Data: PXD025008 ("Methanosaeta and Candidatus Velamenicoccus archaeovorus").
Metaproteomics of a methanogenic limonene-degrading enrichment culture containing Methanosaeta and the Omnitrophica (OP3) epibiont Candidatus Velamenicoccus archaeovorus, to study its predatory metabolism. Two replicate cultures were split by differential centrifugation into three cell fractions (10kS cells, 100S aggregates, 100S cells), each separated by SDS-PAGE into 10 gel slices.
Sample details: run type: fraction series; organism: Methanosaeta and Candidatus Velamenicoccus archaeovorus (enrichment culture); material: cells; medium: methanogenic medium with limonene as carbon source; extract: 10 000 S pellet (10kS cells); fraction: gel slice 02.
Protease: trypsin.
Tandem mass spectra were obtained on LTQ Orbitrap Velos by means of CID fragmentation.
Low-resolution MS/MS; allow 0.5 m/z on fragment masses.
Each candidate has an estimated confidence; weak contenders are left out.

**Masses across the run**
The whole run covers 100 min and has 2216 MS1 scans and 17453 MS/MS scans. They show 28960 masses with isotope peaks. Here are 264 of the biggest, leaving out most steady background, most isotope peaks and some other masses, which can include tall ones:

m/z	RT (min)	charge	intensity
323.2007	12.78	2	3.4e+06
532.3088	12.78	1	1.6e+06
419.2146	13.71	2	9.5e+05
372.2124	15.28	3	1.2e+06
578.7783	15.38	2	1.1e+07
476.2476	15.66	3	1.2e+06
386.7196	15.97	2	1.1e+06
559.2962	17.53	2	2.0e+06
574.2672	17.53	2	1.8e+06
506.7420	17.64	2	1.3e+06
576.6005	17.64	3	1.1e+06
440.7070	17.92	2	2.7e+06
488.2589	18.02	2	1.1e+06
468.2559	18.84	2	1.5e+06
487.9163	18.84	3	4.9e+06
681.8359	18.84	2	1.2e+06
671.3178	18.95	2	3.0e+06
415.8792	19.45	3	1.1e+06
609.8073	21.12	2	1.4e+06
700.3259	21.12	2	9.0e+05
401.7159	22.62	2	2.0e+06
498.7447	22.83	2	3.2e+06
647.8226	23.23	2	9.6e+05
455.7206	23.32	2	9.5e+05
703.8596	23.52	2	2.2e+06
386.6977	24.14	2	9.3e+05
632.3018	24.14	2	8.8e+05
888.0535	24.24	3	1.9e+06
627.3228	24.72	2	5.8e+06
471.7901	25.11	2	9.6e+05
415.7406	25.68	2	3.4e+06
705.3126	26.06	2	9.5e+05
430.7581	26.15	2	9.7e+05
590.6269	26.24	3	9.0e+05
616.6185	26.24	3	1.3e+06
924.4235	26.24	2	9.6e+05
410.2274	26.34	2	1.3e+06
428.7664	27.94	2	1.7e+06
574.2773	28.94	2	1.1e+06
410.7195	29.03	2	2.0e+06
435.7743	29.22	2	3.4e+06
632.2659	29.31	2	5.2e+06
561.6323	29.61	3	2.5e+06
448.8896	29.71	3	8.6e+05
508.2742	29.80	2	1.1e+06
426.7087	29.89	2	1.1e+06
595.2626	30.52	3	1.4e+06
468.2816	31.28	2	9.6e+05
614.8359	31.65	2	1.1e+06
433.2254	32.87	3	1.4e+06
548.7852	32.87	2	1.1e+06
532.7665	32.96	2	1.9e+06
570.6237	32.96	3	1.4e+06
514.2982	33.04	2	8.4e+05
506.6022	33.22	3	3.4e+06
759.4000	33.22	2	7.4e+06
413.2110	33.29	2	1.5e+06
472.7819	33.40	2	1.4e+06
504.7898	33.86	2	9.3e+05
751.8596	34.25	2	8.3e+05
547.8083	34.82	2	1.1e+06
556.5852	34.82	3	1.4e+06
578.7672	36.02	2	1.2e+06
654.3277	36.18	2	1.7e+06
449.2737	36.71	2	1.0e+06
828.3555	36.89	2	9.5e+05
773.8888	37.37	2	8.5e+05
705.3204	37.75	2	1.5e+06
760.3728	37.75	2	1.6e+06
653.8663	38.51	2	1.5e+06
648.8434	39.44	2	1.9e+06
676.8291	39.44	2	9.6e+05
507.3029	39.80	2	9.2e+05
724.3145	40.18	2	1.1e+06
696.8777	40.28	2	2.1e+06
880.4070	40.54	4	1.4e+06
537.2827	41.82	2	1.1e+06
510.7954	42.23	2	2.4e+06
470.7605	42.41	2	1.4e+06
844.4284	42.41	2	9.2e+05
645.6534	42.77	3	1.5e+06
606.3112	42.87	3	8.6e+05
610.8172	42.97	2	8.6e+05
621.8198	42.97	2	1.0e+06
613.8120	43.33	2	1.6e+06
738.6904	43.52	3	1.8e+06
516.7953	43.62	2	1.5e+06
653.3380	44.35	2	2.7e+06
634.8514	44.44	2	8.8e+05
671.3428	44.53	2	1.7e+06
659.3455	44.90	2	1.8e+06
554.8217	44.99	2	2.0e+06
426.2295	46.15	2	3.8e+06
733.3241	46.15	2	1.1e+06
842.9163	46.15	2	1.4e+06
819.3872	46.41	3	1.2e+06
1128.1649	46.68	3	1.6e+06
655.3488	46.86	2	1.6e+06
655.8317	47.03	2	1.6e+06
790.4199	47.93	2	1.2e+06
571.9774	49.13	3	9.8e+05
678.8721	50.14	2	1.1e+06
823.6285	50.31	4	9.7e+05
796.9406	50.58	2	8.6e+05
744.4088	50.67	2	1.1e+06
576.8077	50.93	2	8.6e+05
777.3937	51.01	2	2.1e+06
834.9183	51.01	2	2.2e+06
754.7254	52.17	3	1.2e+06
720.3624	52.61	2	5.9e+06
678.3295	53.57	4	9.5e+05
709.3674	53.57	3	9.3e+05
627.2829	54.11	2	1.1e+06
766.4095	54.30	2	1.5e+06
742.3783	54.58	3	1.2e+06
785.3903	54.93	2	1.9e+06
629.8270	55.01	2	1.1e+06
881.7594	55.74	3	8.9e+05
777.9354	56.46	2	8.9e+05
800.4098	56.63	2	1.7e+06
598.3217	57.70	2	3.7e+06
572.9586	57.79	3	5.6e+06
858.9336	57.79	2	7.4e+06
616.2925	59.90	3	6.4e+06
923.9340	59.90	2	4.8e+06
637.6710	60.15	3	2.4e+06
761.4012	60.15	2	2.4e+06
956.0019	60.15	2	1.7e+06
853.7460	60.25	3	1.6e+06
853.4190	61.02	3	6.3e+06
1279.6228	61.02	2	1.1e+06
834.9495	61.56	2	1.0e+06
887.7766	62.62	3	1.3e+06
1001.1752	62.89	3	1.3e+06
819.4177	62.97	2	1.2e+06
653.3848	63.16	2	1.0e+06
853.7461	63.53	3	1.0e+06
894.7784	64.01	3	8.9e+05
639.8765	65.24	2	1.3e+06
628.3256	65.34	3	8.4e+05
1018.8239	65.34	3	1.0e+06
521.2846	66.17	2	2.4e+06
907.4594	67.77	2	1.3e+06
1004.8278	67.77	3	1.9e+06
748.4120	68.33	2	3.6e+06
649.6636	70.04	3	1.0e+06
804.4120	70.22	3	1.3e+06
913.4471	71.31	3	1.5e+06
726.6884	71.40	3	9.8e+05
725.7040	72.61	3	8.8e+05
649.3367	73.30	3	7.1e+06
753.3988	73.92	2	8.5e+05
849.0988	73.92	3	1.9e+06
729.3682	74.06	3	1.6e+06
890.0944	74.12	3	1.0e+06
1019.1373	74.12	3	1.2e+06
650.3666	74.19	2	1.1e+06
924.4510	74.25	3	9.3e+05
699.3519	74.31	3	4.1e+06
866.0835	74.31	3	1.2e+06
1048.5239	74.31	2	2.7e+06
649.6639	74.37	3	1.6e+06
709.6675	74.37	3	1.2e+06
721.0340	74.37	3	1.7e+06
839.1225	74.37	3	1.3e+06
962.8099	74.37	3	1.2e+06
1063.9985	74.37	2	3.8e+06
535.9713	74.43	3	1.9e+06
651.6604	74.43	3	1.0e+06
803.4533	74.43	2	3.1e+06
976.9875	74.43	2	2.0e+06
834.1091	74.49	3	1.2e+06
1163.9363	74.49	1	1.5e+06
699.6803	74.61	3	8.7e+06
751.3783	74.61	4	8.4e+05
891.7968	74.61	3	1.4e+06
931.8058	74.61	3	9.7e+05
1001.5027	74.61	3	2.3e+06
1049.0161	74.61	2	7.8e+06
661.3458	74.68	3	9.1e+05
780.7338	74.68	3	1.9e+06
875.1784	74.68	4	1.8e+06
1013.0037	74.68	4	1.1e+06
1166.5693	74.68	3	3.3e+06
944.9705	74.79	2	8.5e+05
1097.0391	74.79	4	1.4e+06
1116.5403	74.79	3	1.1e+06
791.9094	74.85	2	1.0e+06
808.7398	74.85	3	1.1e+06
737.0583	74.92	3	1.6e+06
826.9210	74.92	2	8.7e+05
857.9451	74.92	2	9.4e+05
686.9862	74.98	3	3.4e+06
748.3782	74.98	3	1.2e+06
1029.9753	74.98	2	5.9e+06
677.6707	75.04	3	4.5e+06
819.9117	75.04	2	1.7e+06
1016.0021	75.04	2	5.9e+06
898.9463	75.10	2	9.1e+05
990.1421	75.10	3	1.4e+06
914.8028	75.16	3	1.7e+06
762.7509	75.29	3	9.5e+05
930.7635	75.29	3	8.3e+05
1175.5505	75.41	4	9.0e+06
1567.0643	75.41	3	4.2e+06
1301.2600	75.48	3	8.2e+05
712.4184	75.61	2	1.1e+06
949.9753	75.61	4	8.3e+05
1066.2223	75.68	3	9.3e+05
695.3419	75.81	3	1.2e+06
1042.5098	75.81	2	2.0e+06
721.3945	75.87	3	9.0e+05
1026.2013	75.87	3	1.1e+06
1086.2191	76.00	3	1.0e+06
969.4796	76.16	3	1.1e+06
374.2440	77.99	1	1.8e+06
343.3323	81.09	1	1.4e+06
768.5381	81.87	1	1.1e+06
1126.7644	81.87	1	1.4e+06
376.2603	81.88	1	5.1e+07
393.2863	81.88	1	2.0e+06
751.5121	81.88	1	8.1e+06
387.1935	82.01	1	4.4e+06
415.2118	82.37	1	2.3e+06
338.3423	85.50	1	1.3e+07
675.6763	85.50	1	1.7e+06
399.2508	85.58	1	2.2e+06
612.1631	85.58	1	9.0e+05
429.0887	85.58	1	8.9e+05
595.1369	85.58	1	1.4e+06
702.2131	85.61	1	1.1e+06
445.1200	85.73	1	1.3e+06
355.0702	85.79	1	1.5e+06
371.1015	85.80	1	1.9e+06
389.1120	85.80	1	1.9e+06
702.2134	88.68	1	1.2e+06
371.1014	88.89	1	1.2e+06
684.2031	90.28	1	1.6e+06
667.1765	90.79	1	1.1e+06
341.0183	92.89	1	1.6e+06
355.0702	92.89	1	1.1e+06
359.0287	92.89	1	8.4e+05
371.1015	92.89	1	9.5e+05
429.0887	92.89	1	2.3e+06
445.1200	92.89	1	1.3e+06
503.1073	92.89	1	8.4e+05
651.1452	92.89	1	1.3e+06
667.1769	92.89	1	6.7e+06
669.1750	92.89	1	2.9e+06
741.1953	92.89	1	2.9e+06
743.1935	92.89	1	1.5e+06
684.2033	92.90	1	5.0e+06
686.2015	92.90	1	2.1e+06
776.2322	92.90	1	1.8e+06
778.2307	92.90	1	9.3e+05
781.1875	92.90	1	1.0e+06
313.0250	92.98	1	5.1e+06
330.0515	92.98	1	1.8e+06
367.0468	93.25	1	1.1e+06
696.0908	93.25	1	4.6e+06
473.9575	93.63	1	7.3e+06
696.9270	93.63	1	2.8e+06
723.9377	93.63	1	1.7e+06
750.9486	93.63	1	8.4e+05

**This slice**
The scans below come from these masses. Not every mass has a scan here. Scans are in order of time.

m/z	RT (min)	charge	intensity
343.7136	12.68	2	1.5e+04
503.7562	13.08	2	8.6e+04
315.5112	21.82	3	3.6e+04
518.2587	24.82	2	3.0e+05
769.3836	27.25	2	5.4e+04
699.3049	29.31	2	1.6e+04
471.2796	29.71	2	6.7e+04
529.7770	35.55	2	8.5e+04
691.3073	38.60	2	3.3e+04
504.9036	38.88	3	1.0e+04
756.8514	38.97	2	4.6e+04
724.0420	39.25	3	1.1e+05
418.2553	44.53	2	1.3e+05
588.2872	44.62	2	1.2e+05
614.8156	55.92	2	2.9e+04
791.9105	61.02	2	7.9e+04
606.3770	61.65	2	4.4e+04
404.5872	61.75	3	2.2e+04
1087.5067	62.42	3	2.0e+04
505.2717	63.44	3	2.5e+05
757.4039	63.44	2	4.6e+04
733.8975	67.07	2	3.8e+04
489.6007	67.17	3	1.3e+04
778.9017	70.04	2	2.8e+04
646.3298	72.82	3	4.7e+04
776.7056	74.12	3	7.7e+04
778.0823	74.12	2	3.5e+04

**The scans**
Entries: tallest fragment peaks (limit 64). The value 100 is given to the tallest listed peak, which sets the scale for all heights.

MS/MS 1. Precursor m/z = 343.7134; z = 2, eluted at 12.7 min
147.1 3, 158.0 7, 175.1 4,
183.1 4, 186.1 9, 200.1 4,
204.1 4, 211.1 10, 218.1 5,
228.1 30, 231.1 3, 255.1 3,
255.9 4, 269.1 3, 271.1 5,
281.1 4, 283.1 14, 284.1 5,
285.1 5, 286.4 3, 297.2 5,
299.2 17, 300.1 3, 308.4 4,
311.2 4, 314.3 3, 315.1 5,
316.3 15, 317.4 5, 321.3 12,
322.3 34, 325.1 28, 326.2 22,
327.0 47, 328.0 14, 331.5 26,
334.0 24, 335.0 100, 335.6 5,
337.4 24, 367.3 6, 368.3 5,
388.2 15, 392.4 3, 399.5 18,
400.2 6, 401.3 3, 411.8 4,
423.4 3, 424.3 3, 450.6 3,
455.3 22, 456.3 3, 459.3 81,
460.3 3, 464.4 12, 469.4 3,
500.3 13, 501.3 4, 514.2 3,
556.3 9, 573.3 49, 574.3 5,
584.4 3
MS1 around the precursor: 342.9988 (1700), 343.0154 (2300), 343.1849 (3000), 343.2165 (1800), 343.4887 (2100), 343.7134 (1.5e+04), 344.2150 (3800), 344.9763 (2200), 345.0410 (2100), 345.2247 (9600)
Assignments: 147.1 -> y1, 211.1 -> b2-NH3, 218.1 -> y2, 228.1 -> b2, 271.1 -> a3, 281.1 -> b3-H2O, 299.2 -> b3, 335.0 -> prec-H2O(2+), 388.2 -> y4, 459.3 -> y5, 460.3 -> y5+i, 556.3 -> y6-NH3, 573.3 -> y6, 574.3 -> y6+i
Interpretation: INAGIAK
Posterior probability: 0.90

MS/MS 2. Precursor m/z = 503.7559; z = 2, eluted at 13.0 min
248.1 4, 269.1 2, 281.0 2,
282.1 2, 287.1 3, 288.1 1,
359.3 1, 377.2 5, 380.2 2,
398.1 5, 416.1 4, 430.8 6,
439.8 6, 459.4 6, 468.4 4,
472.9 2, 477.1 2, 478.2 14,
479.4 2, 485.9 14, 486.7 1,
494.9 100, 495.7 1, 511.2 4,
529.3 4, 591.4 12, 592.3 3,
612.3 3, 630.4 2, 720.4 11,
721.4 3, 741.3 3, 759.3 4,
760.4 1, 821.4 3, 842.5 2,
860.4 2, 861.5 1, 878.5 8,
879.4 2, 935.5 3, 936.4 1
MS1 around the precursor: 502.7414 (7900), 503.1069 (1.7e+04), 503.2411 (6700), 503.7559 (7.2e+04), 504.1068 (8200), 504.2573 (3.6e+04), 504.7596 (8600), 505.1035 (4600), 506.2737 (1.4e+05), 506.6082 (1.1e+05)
Assignments: 248.1 -> y2, 287.1 -> b4, 377.2 -> y3, 398.1 -> b5-H2O, 416.1 -> b5, 439.8 -> y8(2+), 468.4 -> y9(2+), 478.2 -> y4, 479.4 -> y4+i, 494.9 -> prec-H2O(2+), 511.2 -> b6-H2O, 529.3 -> b6, 591.4 -> y5, 592.3 -> y5+i, 612.3 -> b7-H2O, 720.4 -> y6, 721.4 -> y6+i, 741.3 -> b8-H2O, 759.3 -> b8, 760.4 -> b8+i, 821.4 -> y7, 878.5 -> y8, 879.4 -> y8+i, 935.5 -> y9, 936.4 -> y9+i
Interpretation: AGGTELTETK
Posterior probability: 0.99

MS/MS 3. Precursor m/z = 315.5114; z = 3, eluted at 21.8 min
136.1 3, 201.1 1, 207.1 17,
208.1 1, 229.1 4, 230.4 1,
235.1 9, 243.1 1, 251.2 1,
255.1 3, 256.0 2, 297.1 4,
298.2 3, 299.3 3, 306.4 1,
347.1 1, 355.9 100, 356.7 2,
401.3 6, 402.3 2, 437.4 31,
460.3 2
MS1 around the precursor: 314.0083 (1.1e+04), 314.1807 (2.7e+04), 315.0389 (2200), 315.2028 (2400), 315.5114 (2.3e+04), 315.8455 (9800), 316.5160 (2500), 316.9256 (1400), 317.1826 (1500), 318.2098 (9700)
Assignments: 136.1 -> imm(Y), 207.1 -> a2, 235.1 -> b2, 355.9 -> y6(2+), 437.4 -> y7(2+), 460.3 -> y4
Interpretation: AYIHLAEK
Posterior probability: 0.99

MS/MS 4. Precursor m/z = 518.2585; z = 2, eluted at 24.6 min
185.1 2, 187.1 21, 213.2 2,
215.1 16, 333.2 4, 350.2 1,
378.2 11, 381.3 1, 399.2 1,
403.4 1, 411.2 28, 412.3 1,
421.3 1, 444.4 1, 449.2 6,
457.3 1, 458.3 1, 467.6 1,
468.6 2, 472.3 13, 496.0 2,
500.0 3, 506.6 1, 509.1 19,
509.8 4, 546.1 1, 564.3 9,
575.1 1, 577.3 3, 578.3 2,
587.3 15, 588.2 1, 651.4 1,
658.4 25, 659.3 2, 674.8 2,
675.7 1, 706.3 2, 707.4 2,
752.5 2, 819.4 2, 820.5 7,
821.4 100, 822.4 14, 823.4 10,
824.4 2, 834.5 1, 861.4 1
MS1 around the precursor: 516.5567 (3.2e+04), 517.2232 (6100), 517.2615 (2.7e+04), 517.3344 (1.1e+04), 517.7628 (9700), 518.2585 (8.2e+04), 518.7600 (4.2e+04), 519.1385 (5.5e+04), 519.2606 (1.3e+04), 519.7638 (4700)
Assignments: 187.1 -> a2, 215.1 -> b2, 378.2 -> b3, 411.2 -> y7(2+), 449.2 -> b4, 472.3 -> y4, 509.1 -> prec-H2O(2+), 564.3 -> b5, 587.3 -> y5, 588.2 -> y5+i, 658.4 -> y6, 659.3 -> y6+i, 821.4 -> y7, 822.4 -> y7+i
Interpretation: TLYADPAER
Posterior probability: 0.99

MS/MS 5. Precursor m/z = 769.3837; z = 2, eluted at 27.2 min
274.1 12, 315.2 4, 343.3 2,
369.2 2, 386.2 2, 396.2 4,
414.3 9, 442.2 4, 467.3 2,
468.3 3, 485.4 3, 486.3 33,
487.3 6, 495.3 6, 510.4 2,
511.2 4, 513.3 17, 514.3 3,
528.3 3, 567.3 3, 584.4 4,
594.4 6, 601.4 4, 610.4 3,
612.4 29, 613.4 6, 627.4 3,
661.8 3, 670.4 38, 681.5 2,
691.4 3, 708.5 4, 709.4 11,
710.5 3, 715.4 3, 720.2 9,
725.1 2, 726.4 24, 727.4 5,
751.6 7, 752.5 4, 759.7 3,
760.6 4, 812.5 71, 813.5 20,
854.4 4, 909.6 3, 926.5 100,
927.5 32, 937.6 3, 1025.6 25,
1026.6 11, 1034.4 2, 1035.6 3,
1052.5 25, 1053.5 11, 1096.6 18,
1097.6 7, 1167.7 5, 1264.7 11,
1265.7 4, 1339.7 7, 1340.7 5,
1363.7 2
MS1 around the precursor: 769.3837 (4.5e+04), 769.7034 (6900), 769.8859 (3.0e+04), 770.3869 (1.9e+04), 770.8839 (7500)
Assignments: none made
Interpretation: no confident match

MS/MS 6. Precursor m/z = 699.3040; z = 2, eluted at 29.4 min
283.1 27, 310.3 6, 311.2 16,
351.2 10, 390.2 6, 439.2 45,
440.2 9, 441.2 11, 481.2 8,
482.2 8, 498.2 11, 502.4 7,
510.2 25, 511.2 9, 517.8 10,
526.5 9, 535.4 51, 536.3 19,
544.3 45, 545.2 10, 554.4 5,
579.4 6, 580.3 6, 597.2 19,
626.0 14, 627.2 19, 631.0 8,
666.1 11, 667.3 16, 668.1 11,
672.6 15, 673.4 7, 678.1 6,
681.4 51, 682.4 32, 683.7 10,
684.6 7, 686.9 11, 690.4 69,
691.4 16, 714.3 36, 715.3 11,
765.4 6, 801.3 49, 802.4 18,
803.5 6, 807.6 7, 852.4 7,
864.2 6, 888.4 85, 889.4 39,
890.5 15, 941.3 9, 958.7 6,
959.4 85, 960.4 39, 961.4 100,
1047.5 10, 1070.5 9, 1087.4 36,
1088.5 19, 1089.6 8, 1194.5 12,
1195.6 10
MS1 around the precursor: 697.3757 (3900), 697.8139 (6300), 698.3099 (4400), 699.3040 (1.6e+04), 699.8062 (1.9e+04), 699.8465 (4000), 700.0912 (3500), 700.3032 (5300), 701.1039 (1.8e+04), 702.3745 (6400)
Assignments: 283.1 -> a2, 311.2 -> b2, 351.2 -> y3, 439.2 -> b3, 440.2 -> b3+i, 481.2 -> y4-NH3, 482.2 -> a4, 498.2 -> y4, 510.2 -> b4, 511.2 -> b4+i, 544.3 -> y10(2+), 579.4 -> b5-H2O, 597.2 -> b5, 626.0 -> y11(2+), 627.2 -> y5, 667.3 -> b6-NH3, 690.4 -> prec-H2O(2+), 714.3 -> y6, 715.3 -> y6+i, 801.3 -> y7, 802.4 -> y7+i, 888.4 -> y8, 889.4 -> y8+i, 959.4 -> y9, 960.4 -> y9+i, 1047.5 -> b9, 1070.5 -> y10-NH3, 1087.4 -> y10, 1088.5 -> y10+i, 1194.5 -> b10, 1195.6 -> b10+i
Interpretation: FYQASSSEM[+15.9949]FGK
Posterior probability: 0.99

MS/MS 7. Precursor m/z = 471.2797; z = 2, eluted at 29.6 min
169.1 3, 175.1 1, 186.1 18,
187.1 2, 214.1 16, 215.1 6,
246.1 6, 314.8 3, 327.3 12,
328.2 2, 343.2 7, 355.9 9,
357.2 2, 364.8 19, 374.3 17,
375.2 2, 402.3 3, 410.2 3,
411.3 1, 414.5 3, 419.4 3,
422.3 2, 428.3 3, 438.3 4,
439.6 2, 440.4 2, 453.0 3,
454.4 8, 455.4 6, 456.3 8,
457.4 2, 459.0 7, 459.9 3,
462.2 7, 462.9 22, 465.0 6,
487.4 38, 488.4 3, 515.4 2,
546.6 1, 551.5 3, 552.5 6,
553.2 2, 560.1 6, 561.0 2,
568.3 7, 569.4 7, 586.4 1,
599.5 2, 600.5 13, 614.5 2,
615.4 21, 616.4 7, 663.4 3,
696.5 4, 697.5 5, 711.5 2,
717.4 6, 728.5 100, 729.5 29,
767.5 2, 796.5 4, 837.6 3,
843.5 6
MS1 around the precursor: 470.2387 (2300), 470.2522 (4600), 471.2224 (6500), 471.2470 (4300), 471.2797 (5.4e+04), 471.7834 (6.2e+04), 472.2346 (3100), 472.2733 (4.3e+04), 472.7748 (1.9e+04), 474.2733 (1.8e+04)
Assignments: 186.1 -> a2, 214.1 -> b2, 246.1 -> y2, 327.3 -> b3, 364.8 -> y6(2+), 374.3 -> y3, 375.2 -> y3+i, 438.3 -> b4-NH3, 487.4 -> y4, 488.4 -> y4+i, 551.5 -> b5-NH3, 568.3 -> b5, 615.4 -> y5, 616.4 -> y5+i, 696.5 -> b6, 711.5 -> y6-NH3, 728.5 -> y6, 729.5 -> y6+i, 767.5 -> b7
Interpretation: NVLQLQAR
Posterior probability: 0.99

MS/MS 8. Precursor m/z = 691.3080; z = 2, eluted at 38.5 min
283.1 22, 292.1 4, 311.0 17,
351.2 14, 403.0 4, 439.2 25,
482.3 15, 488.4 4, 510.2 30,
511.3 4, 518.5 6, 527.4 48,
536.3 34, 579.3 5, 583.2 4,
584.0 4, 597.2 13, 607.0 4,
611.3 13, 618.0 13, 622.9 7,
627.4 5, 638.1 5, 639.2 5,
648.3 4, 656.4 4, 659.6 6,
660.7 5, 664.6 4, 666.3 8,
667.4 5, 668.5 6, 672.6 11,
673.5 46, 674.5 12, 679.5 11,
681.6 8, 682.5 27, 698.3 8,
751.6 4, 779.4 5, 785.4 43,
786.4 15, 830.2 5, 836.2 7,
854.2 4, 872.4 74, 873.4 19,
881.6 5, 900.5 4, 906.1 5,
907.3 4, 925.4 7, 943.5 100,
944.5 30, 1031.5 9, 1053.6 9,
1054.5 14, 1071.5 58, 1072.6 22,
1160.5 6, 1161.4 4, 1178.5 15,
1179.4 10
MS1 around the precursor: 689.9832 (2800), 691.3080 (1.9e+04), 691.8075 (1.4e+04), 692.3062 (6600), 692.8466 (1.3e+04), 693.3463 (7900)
Against scan 6, the neutral mass is about 15.99 Da lighter. The peaks in common include that scan's b2, b3, b4, b5 and y3. Moved by the same mass: that scan's b9 to 1031.5, b10 to 1178.5, y4 to 482.3, y5 to 611.3, y6 to 698.3.
Assignments: 283.1 -> a2, 311.0 -> b2, 351.2 -> y3, 439.2 -> b3, 482.3 -> y4, 510.2 -> b4, 511.3 -> b4+i, 527.4 -> y10-H2O(2+), 536.3 -> y10(2+), 579.3 -> b5-H2O, 597.2 -> b5, 611.3 -> y5, 618.0 -> y11(2+), 656.4 -> a6, 666.3 -> b6-H2O, 682.5 -> prec-H2O(2+), 698.3 -> y6, 785.4 -> y7, 786.4 -> y7+i, 872.4 -> y8, 873.4 -> y8+i, 900.5 -> b8, 925.4 -> y9-H2O, 943.5 -> y9, 944.5 -> y9+i, 1031.5 -> b9, 1054.5 -> y10-NH3, 1071.5 -> y10, 1072.6 -> y10+i, 1160.5 -> b10-H2O, 1178.5 -> b10, 1179.4 -> b10+i
Interpretation: FYQASSSEMFGK
Posterior probability: 0.99

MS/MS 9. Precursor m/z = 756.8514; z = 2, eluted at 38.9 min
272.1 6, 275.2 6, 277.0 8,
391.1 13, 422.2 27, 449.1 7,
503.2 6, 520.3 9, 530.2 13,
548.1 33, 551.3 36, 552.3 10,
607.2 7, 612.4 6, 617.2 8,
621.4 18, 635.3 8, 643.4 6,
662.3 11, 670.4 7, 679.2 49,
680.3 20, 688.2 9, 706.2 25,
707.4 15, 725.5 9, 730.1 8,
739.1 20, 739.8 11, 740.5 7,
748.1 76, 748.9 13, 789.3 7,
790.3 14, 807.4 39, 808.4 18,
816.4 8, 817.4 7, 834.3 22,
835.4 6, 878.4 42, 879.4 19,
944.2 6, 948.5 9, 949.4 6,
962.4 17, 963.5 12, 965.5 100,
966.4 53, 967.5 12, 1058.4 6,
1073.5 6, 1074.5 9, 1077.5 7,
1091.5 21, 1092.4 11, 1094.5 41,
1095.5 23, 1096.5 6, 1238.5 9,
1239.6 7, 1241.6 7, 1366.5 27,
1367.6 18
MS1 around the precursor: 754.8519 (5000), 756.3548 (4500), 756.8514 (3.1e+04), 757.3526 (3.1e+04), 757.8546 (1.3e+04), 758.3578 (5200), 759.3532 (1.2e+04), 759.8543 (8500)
Assignments: 272.1 -> b3, 275.2 -> y2, 391.1 -> a4, 422.2 -> y3, 520.3 -> a5, 530.2 -> b5-H2O, 548.1 -> b5, 551.3 -> y4, 552.3 -> y4+i, 607.2 -> a6, 612.4 -> y10-H2O(2+), 617.2 -> b6-H2O, 621.4 -> y10(2+), 635.3 -> b6, 662.3 -> y5-NH3, 679.2 -> y5, 680.3 -> y5+i, 688.2 -> b7-H2O, 706.2 -> b7, 748.1 -> prec-H2O(2+), 789.3 -> y6-H2O, 790.3 -> y6-NH3, 807.4 -> y6, 808.4 -> y6+i, 816.4 -> b8-H2O, 834.3 -> b8, 835.4 -> b8+i, 878.4 -> y7, 879.4 -> y7+i, 948.5 -> y8-NH3, 949.4 -> y8-NH3+i, 962.4 -> b9, 963.5 -> b9+i, 965.5 -> y8, 966.4 -> y8+i, 1073.5 -> b10-H2O, 1074.5 -> b10-NH3, 1077.5 -> y9-NH3, 1091.5 -> b10, 1092.4 -> b10+i, 1094.5 -> y9, 1095.5 -> y9+i, 1238.5 -> b11, 1239.6 -> b11+i, 1241.6 -> y10, 1366.5 -> b12, 1367.6 -> b12+i
Interpretation: VGDFESAQQEFQK
Posterior probability: 0.99

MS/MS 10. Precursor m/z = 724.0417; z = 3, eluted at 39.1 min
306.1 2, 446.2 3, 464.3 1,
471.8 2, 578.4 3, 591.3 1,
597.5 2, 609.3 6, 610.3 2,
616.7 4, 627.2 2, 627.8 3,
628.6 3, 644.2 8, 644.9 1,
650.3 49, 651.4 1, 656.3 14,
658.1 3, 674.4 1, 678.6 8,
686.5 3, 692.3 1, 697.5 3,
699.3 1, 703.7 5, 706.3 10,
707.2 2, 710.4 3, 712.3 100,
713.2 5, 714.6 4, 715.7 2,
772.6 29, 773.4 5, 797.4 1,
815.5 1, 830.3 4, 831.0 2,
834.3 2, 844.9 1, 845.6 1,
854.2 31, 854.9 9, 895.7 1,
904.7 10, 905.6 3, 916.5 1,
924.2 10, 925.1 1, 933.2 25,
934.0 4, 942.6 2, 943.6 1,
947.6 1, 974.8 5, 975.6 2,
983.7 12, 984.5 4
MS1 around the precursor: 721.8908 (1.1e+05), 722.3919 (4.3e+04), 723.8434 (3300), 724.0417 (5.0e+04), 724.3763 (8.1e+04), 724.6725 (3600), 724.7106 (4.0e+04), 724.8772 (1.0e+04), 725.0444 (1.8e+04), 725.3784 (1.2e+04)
Assignments: 306.1 -> b3, 446.2 -> b5-H2O, 578.4 -> y11(2+), 609.3 -> b6-H2O, 610.3 -> b6-H2O+i, 627.2 -> b6, 627.8 -> y12(2+), 650.3 -> y19-H2O(3+), 656.3 -> y19(3+), 678.6 -> y13(2+), 686.5 -> y6, 710.4 -> b7-H2O, 772.6 -> y15(2+), 854.2 -> y16(2+), 904.7 -> y17(2+), 924.2 -> y18-H2O(2+), 933.2 -> y18(2+), 983.7 -> y19(2+)
Interpretation: GFTGTYTSTVNVGAKPEAITR
Posterior probability: 0.99

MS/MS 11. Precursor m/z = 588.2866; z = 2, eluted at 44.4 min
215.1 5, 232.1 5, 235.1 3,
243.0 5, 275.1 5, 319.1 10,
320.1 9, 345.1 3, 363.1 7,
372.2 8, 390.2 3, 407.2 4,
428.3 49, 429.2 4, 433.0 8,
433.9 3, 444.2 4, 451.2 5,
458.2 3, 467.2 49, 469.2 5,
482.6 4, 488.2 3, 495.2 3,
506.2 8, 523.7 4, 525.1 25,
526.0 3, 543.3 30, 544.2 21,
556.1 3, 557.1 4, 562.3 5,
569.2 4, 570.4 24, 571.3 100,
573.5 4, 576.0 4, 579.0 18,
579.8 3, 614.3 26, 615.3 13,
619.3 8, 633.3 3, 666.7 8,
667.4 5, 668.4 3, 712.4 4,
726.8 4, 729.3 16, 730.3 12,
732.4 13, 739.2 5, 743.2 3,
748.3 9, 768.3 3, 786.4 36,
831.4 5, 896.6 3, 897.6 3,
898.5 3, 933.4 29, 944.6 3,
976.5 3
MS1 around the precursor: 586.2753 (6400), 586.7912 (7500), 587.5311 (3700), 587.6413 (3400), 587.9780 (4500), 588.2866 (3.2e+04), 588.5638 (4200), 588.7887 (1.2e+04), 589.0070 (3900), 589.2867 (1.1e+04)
Assignments: 232.1 -> y2, 372.2 -> b3-H2O, 390.2 -> b3, 428.3 -> y4, 467.2 -> y9(2+), 523.7 -> y10(2+), 543.3 -> y5, 562.3 -> b5, 614.3 -> y6, 633.3 -> b6, 729.3 -> y7, 748.3 -> b7, 768.3 -> y8-H2O, 786.4 -> y8, 933.4 -> y9
Interpretation: ELFGDADPVGR
Posterior probability: 0.99

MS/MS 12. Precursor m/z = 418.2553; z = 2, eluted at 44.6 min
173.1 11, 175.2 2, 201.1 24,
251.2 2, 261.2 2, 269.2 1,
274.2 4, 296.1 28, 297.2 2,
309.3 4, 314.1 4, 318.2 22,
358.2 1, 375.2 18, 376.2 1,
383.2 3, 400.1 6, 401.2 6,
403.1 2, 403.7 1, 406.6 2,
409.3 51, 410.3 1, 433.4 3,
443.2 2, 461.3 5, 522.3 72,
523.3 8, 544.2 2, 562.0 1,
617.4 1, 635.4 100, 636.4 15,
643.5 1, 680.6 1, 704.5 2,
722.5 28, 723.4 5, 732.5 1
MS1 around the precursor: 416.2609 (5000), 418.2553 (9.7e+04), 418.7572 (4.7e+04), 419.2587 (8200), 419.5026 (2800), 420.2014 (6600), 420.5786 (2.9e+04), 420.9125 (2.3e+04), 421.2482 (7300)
Assignments: 173.1 -> a2, 201.1 -> b2, 296.1 -> b3-H2O, 309.3 -> y5-H2O(2+), 314.1 -> b3, 318.2 -> y5(2+), 375.2 -> y3, 376.2 -> y3+i, 409.3 -> prec-H2O(2+), 433.4 -> a4, 461.3 -> b4, 522.3 -> y4, 523.3 -> y4+i, 635.4 -> y5, 636.4 -> y5+i, 704.5 -> y6-H2O, 722.5 -> y6, 723.4 -> y6+i
Interpretation: ISLFSIR
Posterior probability: 0.80

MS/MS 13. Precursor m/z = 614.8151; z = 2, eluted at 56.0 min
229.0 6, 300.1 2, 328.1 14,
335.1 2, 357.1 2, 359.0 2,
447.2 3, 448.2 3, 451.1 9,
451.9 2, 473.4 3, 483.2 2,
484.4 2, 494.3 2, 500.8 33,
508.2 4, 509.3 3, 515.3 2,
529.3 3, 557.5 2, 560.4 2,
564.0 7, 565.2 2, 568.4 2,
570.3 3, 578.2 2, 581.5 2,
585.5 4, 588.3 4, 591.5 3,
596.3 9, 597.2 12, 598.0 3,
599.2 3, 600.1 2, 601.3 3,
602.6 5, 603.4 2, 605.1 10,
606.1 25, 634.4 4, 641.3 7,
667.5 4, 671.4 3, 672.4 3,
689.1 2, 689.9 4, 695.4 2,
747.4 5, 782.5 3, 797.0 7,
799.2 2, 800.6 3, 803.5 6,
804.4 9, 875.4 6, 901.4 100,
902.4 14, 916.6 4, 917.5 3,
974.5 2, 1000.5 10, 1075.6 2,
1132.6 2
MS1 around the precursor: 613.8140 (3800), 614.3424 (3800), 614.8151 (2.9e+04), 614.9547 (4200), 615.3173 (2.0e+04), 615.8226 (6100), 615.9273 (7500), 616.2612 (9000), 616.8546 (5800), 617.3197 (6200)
Assignments: 229.0 -> b2, 300.1 -> a3, 328.1 -> b3, 451.1 -> y7(2+), 500.8 -> y8(2+), 570.3 -> b5-H2O, 588.3 -> b5, 606.1 -> prec-H2O(2+), 641.3 -> y5, 804.4 -> y6, 901.4 -> y7, 902.4 -> y7+i, 1000.5 -> y8
Interpretation: IDVPYPFYSK
Posterior probability: 0.90

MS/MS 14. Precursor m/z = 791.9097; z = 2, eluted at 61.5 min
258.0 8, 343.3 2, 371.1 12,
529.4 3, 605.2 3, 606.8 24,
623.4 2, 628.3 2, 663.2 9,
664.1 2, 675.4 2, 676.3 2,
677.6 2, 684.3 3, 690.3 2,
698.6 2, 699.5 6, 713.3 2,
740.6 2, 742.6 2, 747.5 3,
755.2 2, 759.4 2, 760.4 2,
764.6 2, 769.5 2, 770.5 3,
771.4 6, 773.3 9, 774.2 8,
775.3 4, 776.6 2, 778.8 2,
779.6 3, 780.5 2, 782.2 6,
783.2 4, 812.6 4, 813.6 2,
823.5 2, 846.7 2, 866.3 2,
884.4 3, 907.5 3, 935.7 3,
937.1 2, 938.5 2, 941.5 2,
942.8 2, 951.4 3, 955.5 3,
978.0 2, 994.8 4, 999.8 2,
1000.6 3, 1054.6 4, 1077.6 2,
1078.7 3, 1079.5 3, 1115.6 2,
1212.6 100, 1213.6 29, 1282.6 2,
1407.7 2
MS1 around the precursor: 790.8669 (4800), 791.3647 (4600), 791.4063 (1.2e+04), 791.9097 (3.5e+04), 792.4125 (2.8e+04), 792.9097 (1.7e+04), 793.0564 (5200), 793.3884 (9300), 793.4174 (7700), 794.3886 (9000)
Assignments: 258.0 -> b3, 343.3 -> a4, 371.1 -> b4, 529.4 -> y5, 606.8 -> y12(2+), 663.2 -> y13(2+), 699.5 -> y7, 771.4 -> b8, 812.6 -> y8, 813.6 -> y8+i, 884.4 -> b9, 955.5 -> b10, 1000.6 -> y10, 1054.6 -> b11, 1212.6 -> y12, 1213.6 -> y12+i, 1282.6 -> b13
Interpretation: DAAIPDGMIAVDIGPK
Posterior probability: 0.99

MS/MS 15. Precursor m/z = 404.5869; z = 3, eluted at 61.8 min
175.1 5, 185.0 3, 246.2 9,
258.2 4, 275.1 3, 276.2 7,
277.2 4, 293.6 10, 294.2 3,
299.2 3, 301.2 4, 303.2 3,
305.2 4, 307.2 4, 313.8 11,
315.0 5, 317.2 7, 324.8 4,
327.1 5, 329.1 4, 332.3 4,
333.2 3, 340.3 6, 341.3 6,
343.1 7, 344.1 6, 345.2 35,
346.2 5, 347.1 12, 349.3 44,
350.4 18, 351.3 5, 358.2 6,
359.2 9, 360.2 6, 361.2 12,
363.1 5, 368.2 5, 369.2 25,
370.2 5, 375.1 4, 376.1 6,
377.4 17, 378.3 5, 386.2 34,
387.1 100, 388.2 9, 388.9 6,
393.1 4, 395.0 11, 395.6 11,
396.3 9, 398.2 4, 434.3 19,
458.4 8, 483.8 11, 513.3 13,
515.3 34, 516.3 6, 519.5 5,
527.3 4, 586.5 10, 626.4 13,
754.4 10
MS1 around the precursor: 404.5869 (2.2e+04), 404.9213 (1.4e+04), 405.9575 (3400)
Assignments: 175.1 -> y1, 246.2 -> y2, 293.6 -> y6(2+), 301.2 -> b4, 313.8 -> b7(2+), 345.2 -> y3, 349.3 -> b8(2+), 434.3 -> b10(2+), 458.4 -> y4, 483.8 -> b11(2+), 513.3 -> b6, 515.3 -> y5, 516.3 -> y5+i, 527.3 -> y11(2+), 626.4 -> b7, 754.4 -> b9
Interpretation: ASAALVLAGLVAR
Posterior probability: 0.99

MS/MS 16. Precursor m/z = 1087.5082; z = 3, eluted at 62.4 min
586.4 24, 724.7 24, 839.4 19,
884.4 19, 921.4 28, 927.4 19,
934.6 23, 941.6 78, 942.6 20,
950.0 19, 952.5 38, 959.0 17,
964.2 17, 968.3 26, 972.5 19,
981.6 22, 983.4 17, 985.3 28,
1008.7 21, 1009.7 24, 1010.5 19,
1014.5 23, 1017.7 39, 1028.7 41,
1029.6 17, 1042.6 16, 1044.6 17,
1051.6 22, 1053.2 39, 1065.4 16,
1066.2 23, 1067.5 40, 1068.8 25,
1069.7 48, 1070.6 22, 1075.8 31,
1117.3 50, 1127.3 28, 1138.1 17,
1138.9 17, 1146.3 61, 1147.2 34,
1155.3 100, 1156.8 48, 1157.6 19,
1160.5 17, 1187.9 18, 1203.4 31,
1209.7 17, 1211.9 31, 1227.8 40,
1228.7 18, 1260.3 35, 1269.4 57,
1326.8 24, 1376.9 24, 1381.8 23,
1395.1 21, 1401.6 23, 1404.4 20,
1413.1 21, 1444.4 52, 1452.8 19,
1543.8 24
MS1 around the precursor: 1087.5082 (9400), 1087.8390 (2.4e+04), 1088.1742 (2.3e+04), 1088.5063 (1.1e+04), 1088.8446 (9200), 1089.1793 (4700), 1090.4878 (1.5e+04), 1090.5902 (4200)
Assignments: 586.4 -> y5, 839.4 -> b7, 934.6 -> b8-H2O, 941.6 -> y8, 942.6 -> y8+i, 952.5 -> b8, 959.0 -> b19-H2O(2+), 968.3 -> b19(2+), 985.3 -> y20(2+), 1008.7 -> b20-H2O(2+), 1009.7 -> b9, 1010.5 -> b9+i, 1017.7 -> b20(2+), 1028.7 -> y9, 1029.6 -> y9+i, 1053.2 -> b21(2+), 1117.3 -> b23(2+), 1155.3 -> y24(2+), 1156.8 -> y11, 1160.5 -> b24(2+), 1211.9 -> y25(2+), 1227.8 -> y12, 1228.7 -> y12+i, 1269.4 -> y26(2+), 1326.8 -> y13, 1413.1 -> y28(2+), 1444.4 -> b29(2+), 1543.8 -> b31(2+)
Interpretation: SADYC[+71.0371]IDLGPEGGDQGGEVVAAGSPEELVAQR
Posterior probability: 0.90

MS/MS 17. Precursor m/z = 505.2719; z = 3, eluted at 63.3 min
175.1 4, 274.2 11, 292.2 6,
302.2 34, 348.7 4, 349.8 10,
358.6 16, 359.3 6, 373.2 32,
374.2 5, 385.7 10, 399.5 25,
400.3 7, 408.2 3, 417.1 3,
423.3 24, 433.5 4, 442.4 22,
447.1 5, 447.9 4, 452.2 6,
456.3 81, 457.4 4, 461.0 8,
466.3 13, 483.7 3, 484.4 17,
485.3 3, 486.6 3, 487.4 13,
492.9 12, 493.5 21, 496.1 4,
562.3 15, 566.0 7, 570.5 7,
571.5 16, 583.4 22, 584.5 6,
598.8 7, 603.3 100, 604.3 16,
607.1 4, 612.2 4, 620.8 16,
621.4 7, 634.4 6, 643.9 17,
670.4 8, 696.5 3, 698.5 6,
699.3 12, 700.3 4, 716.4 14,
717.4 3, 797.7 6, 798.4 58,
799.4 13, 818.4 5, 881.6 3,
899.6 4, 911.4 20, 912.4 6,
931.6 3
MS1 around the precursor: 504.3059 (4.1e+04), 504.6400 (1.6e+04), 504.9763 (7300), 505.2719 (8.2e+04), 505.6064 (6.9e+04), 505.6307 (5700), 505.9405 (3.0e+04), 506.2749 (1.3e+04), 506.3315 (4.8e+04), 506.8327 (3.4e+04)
Assignments: 175.1 -> y1, 274.2 -> y2, 302.2 -> y5(2+), 358.6 -> y6(2+), 373.2 -> y3, 374.2 -> y3+i, 399.5 -> b7(2+) or y7-H2O(2+), 408.2 -> y7(2+), 456.3 -> b8(2+), 484.4 -> y4-H2O, 562.3 -> b10-H2O(2+), 571.5 -> b10(2+), 603.3 -> y5, 604.3 -> y5+i, 620.8 -> b11(2+), 670.4 -> b12(2+), 699.3 -> b6, 700.3 -> b6+i, 716.4 -> y6, 717.4 -> y6+i, 798.4 -> b7, 799.4 -> b7+i, 911.4 -> b8, 912.4 -> b8+i
Interpretation: DLHGFEVITEVVR
Posterior probability: 0.99

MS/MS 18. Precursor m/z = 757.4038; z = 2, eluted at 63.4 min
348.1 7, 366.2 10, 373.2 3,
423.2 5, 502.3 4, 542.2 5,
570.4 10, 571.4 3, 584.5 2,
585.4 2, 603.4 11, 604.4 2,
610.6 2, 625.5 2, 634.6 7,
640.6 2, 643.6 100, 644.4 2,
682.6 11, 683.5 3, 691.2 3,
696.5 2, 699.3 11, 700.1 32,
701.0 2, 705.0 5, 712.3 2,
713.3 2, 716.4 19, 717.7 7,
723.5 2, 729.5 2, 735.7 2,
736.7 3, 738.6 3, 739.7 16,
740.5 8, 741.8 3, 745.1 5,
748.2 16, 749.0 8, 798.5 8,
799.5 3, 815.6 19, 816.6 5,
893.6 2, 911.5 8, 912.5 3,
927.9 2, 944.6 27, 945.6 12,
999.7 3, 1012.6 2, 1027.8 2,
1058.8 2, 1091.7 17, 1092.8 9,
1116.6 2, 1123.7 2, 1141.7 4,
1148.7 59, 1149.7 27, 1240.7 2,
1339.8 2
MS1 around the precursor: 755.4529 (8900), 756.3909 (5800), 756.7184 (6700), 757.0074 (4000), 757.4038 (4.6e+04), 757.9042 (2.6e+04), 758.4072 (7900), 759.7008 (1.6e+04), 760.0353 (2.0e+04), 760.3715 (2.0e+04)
The same neutral mass as scan 17, in a different charge state and at about the same time. Recurring here: that scan's b6, b7, b8, y3, y5 and y6.
Assignments: 348.1 -> b3-H2O, 366.2 -> b3, 373.2 -> y3, 423.2 -> b4, 502.3 -> y4, 542.2 -> a5, 570.4 -> b5, 571.4 -> b5+i, 585.4 -> y5-H2O, 603.4 -> y5, 604.4 -> y5+i, 643.6 -> y11(2+), 699.3 -> b6, 700.1 -> y12(2+), 716.4 -> y6, 748.2 -> prec-H2O(2+), 798.5 -> b7, 799.5 -> b7+i, 815.6 -> y7, 816.6 -> y7+i, 911.5 -> b8, 912.5 -> b8+i, 944.6 -> y8, 945.6 -> y8+i, 1012.6 -> b9, 1091.7 -> y9, 1092.8 -> y9+i, 1141.7 -> b10, 1148.7 -> y10, 1149.7 -> y10+i, 1240.7 -> b11, 1339.8 -> b12
Interpretation: DLHGFEVITEVVR
Posterior probability: 0.99

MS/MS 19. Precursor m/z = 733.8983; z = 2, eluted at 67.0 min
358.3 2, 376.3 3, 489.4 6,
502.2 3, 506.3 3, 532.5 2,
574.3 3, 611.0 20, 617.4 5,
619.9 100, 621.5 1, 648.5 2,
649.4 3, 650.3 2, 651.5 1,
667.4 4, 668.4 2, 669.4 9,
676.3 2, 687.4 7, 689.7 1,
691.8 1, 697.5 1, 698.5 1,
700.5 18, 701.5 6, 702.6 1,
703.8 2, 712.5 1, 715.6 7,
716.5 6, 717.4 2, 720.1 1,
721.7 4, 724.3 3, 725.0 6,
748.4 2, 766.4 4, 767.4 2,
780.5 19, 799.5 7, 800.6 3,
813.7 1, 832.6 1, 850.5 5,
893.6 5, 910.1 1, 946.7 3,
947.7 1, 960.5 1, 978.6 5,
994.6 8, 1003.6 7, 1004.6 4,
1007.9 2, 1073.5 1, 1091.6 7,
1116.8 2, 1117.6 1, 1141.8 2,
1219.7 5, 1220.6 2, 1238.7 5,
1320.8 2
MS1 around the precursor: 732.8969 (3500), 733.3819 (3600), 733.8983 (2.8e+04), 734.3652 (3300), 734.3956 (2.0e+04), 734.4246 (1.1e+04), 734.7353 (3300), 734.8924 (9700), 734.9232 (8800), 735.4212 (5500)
Assignments: 376.3 -> y3, 489.4 -> y4, 574.3 -> b5, 611.0 -> y10-H2O(2+), 617.4 -> y5, 619.9 -> y10(2+), 669.4 -> b6-H2O, 687.4 -> b6, 725.0 -> prec-H2O(2+), 780.5 -> y6, 850.5 -> b7, 893.6 -> y7, 978.6 -> b8, 994.6 -> y8, 1091.6 -> b9, 1141.8 -> y9, 1219.7 -> b10, 1238.7 -> y10, 1320.8 -> b11
Interpretation: DLPFTLYQIQTK
Posterior probability: 0.99

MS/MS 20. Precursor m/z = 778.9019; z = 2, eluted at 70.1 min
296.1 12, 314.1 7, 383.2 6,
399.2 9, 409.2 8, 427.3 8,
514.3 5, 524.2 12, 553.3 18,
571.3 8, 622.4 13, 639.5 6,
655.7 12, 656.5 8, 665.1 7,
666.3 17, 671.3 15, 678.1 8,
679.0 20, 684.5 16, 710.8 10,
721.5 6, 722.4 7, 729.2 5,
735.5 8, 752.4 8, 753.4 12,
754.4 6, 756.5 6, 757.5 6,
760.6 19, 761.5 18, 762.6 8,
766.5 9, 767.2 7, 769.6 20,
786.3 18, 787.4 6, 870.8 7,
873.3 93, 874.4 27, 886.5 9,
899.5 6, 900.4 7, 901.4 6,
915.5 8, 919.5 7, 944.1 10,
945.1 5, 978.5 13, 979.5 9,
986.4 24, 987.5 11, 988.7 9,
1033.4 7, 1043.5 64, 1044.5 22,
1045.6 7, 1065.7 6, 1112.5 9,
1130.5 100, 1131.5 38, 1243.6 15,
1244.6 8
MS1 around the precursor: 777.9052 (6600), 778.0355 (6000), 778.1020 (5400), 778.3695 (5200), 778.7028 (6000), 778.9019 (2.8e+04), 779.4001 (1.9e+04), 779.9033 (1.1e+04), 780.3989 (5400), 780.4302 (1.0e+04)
Assignments: 296.1 -> b3-H2O, 314.1 -> b3, 399.2 -> a4, 427.3 -> b4, 514.3 -> b5, 524.2 -> y4, 553.3 -> b6-H2O, 571.3 -> b6, 622.4 -> y11(2+), 666.3 -> b7-H2O, 671.3 -> y5, 679.0 -> y12(2+), 684.5 -> b7, 722.4 -> y13(2+), 753.4 -> b8-H2O, 754.4 -> b8-H2O+i, 786.3 -> y6, 787.4 -> y6+i, 873.3 -> y7, 874.4 -> y7+i, 886.5 -> b9, 986.4 -> y8, 987.5 -> y8+i, 1033.4 -> b10, 1043.5 -> y9, 1044.5 -> y9+i, 1112.5 -> y10-H2O, 1130.5 -> y10, 1131.5 -> y10+i, 1243.6 -> y11, 1244.6 -> y11+i
Interpretation: LSLISGLSDFDYAR
Posterior probability: 0.99

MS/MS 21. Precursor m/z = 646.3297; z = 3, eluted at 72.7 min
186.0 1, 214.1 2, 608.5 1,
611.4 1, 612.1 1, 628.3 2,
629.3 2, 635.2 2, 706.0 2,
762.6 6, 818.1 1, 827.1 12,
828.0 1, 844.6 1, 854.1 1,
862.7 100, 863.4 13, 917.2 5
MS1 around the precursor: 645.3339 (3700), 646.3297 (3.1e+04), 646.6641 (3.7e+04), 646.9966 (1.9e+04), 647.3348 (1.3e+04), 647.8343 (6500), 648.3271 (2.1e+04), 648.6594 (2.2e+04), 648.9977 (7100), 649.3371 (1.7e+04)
Assignments: 214.1 -> b2, 628.3 -> a6, 706.0 -> y11(2+), 762.6 -> y12(2+), 827.1 -> y13(2+), 862.7 -> y14(2+)
Interpretation: NVAELENLVWDHLQEK
Posterior probability: 0.90

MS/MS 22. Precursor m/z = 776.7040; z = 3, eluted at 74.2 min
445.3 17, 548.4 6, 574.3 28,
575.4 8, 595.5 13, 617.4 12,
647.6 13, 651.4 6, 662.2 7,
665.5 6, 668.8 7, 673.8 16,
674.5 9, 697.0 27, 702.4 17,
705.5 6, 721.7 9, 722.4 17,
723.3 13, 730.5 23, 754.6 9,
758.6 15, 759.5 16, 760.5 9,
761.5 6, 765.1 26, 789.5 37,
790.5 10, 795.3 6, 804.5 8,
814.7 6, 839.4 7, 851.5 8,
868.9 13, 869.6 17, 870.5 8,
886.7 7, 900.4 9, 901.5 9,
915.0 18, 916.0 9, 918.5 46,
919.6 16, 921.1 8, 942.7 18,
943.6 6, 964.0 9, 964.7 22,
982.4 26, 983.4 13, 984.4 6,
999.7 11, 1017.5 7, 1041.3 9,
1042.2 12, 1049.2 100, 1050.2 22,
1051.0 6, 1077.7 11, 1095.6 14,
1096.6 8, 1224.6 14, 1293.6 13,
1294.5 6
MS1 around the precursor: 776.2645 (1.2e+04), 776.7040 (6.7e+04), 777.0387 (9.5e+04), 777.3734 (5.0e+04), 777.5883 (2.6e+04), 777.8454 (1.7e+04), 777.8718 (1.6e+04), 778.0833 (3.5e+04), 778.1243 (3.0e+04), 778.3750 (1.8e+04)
Assignments: 445.3 -> y4, 548.4 -> b10(2+), 574.3 -> y5, 575.4 -> y5+i, 617.4 -> y11(2+), 647.6 -> b12-H2O(2+), 651.4 -> b6, 673.8 -> y12(2+), 697.0 -> b13-H2O(2+), 702.4 -> y6, 722.4 -> b7, 730.5 -> y13(2+), 789.5 -> y7, 790.5 -> y7+i, 839.4 -> y15(2+), 851.5 -> b8-H2O, 918.5 -> y8, 919.6 -> y8+i, 921.1 -> y16(2+), 942.7 -> b17(2+), 964.7 -> y17(2+), 982.4 -> b9, 983.4 -> b9+i, 999.7 -> b18(2+), 1017.5 -> y9, 1049.2 -> b19(2+), 1077.7 -> b20(2+), 1095.6 -> b10, 1096.6 -> b10+i, 1224.6 -> b11
Interpretation: IDDGSYAFLLESVESQENVGR
Posterior probability: 0.99

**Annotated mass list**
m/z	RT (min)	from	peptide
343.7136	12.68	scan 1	INAGIAK
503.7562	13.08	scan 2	AGGTELTETK
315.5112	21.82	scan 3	AYIHLAEK
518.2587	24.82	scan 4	TLYADPAER
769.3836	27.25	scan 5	unknown
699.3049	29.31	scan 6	FYQASSSEM[+15.9949]FGK
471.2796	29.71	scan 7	NVLQLQAR
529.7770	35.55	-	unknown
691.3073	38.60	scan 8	FYQASSSEMFGK
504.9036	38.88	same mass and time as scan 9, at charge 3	VGDFESAQQEFQK
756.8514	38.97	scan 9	VGDFESAQQEFQK
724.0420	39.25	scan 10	GFTGTYTSTVNVGAKPEAITR
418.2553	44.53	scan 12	ISLFSIR (uncertain)
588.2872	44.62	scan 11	ELFGDADPVGR
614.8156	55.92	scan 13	IDVPYPFYSK
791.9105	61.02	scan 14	DAAIPDGMIAVDIGPK
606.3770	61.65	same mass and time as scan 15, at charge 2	ASAALVLAGLVAR
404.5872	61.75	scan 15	ASAALVLAGLVAR
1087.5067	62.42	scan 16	SADYC[+71.0371]IDLGPEGGDQGGEVVAAGSPEELVAQR
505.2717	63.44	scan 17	DLHGFEVITEVVR
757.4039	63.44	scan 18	DLHGFEVITEVVR
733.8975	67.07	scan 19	DLPFTLYQIQTK
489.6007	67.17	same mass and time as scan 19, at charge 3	DLPFTLYQIQTK
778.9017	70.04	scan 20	LSLISGLSDFDYAR
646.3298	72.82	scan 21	NVAELENLVWDHLQEK
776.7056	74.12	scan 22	IDDGSYAFLLESVESQENVGR
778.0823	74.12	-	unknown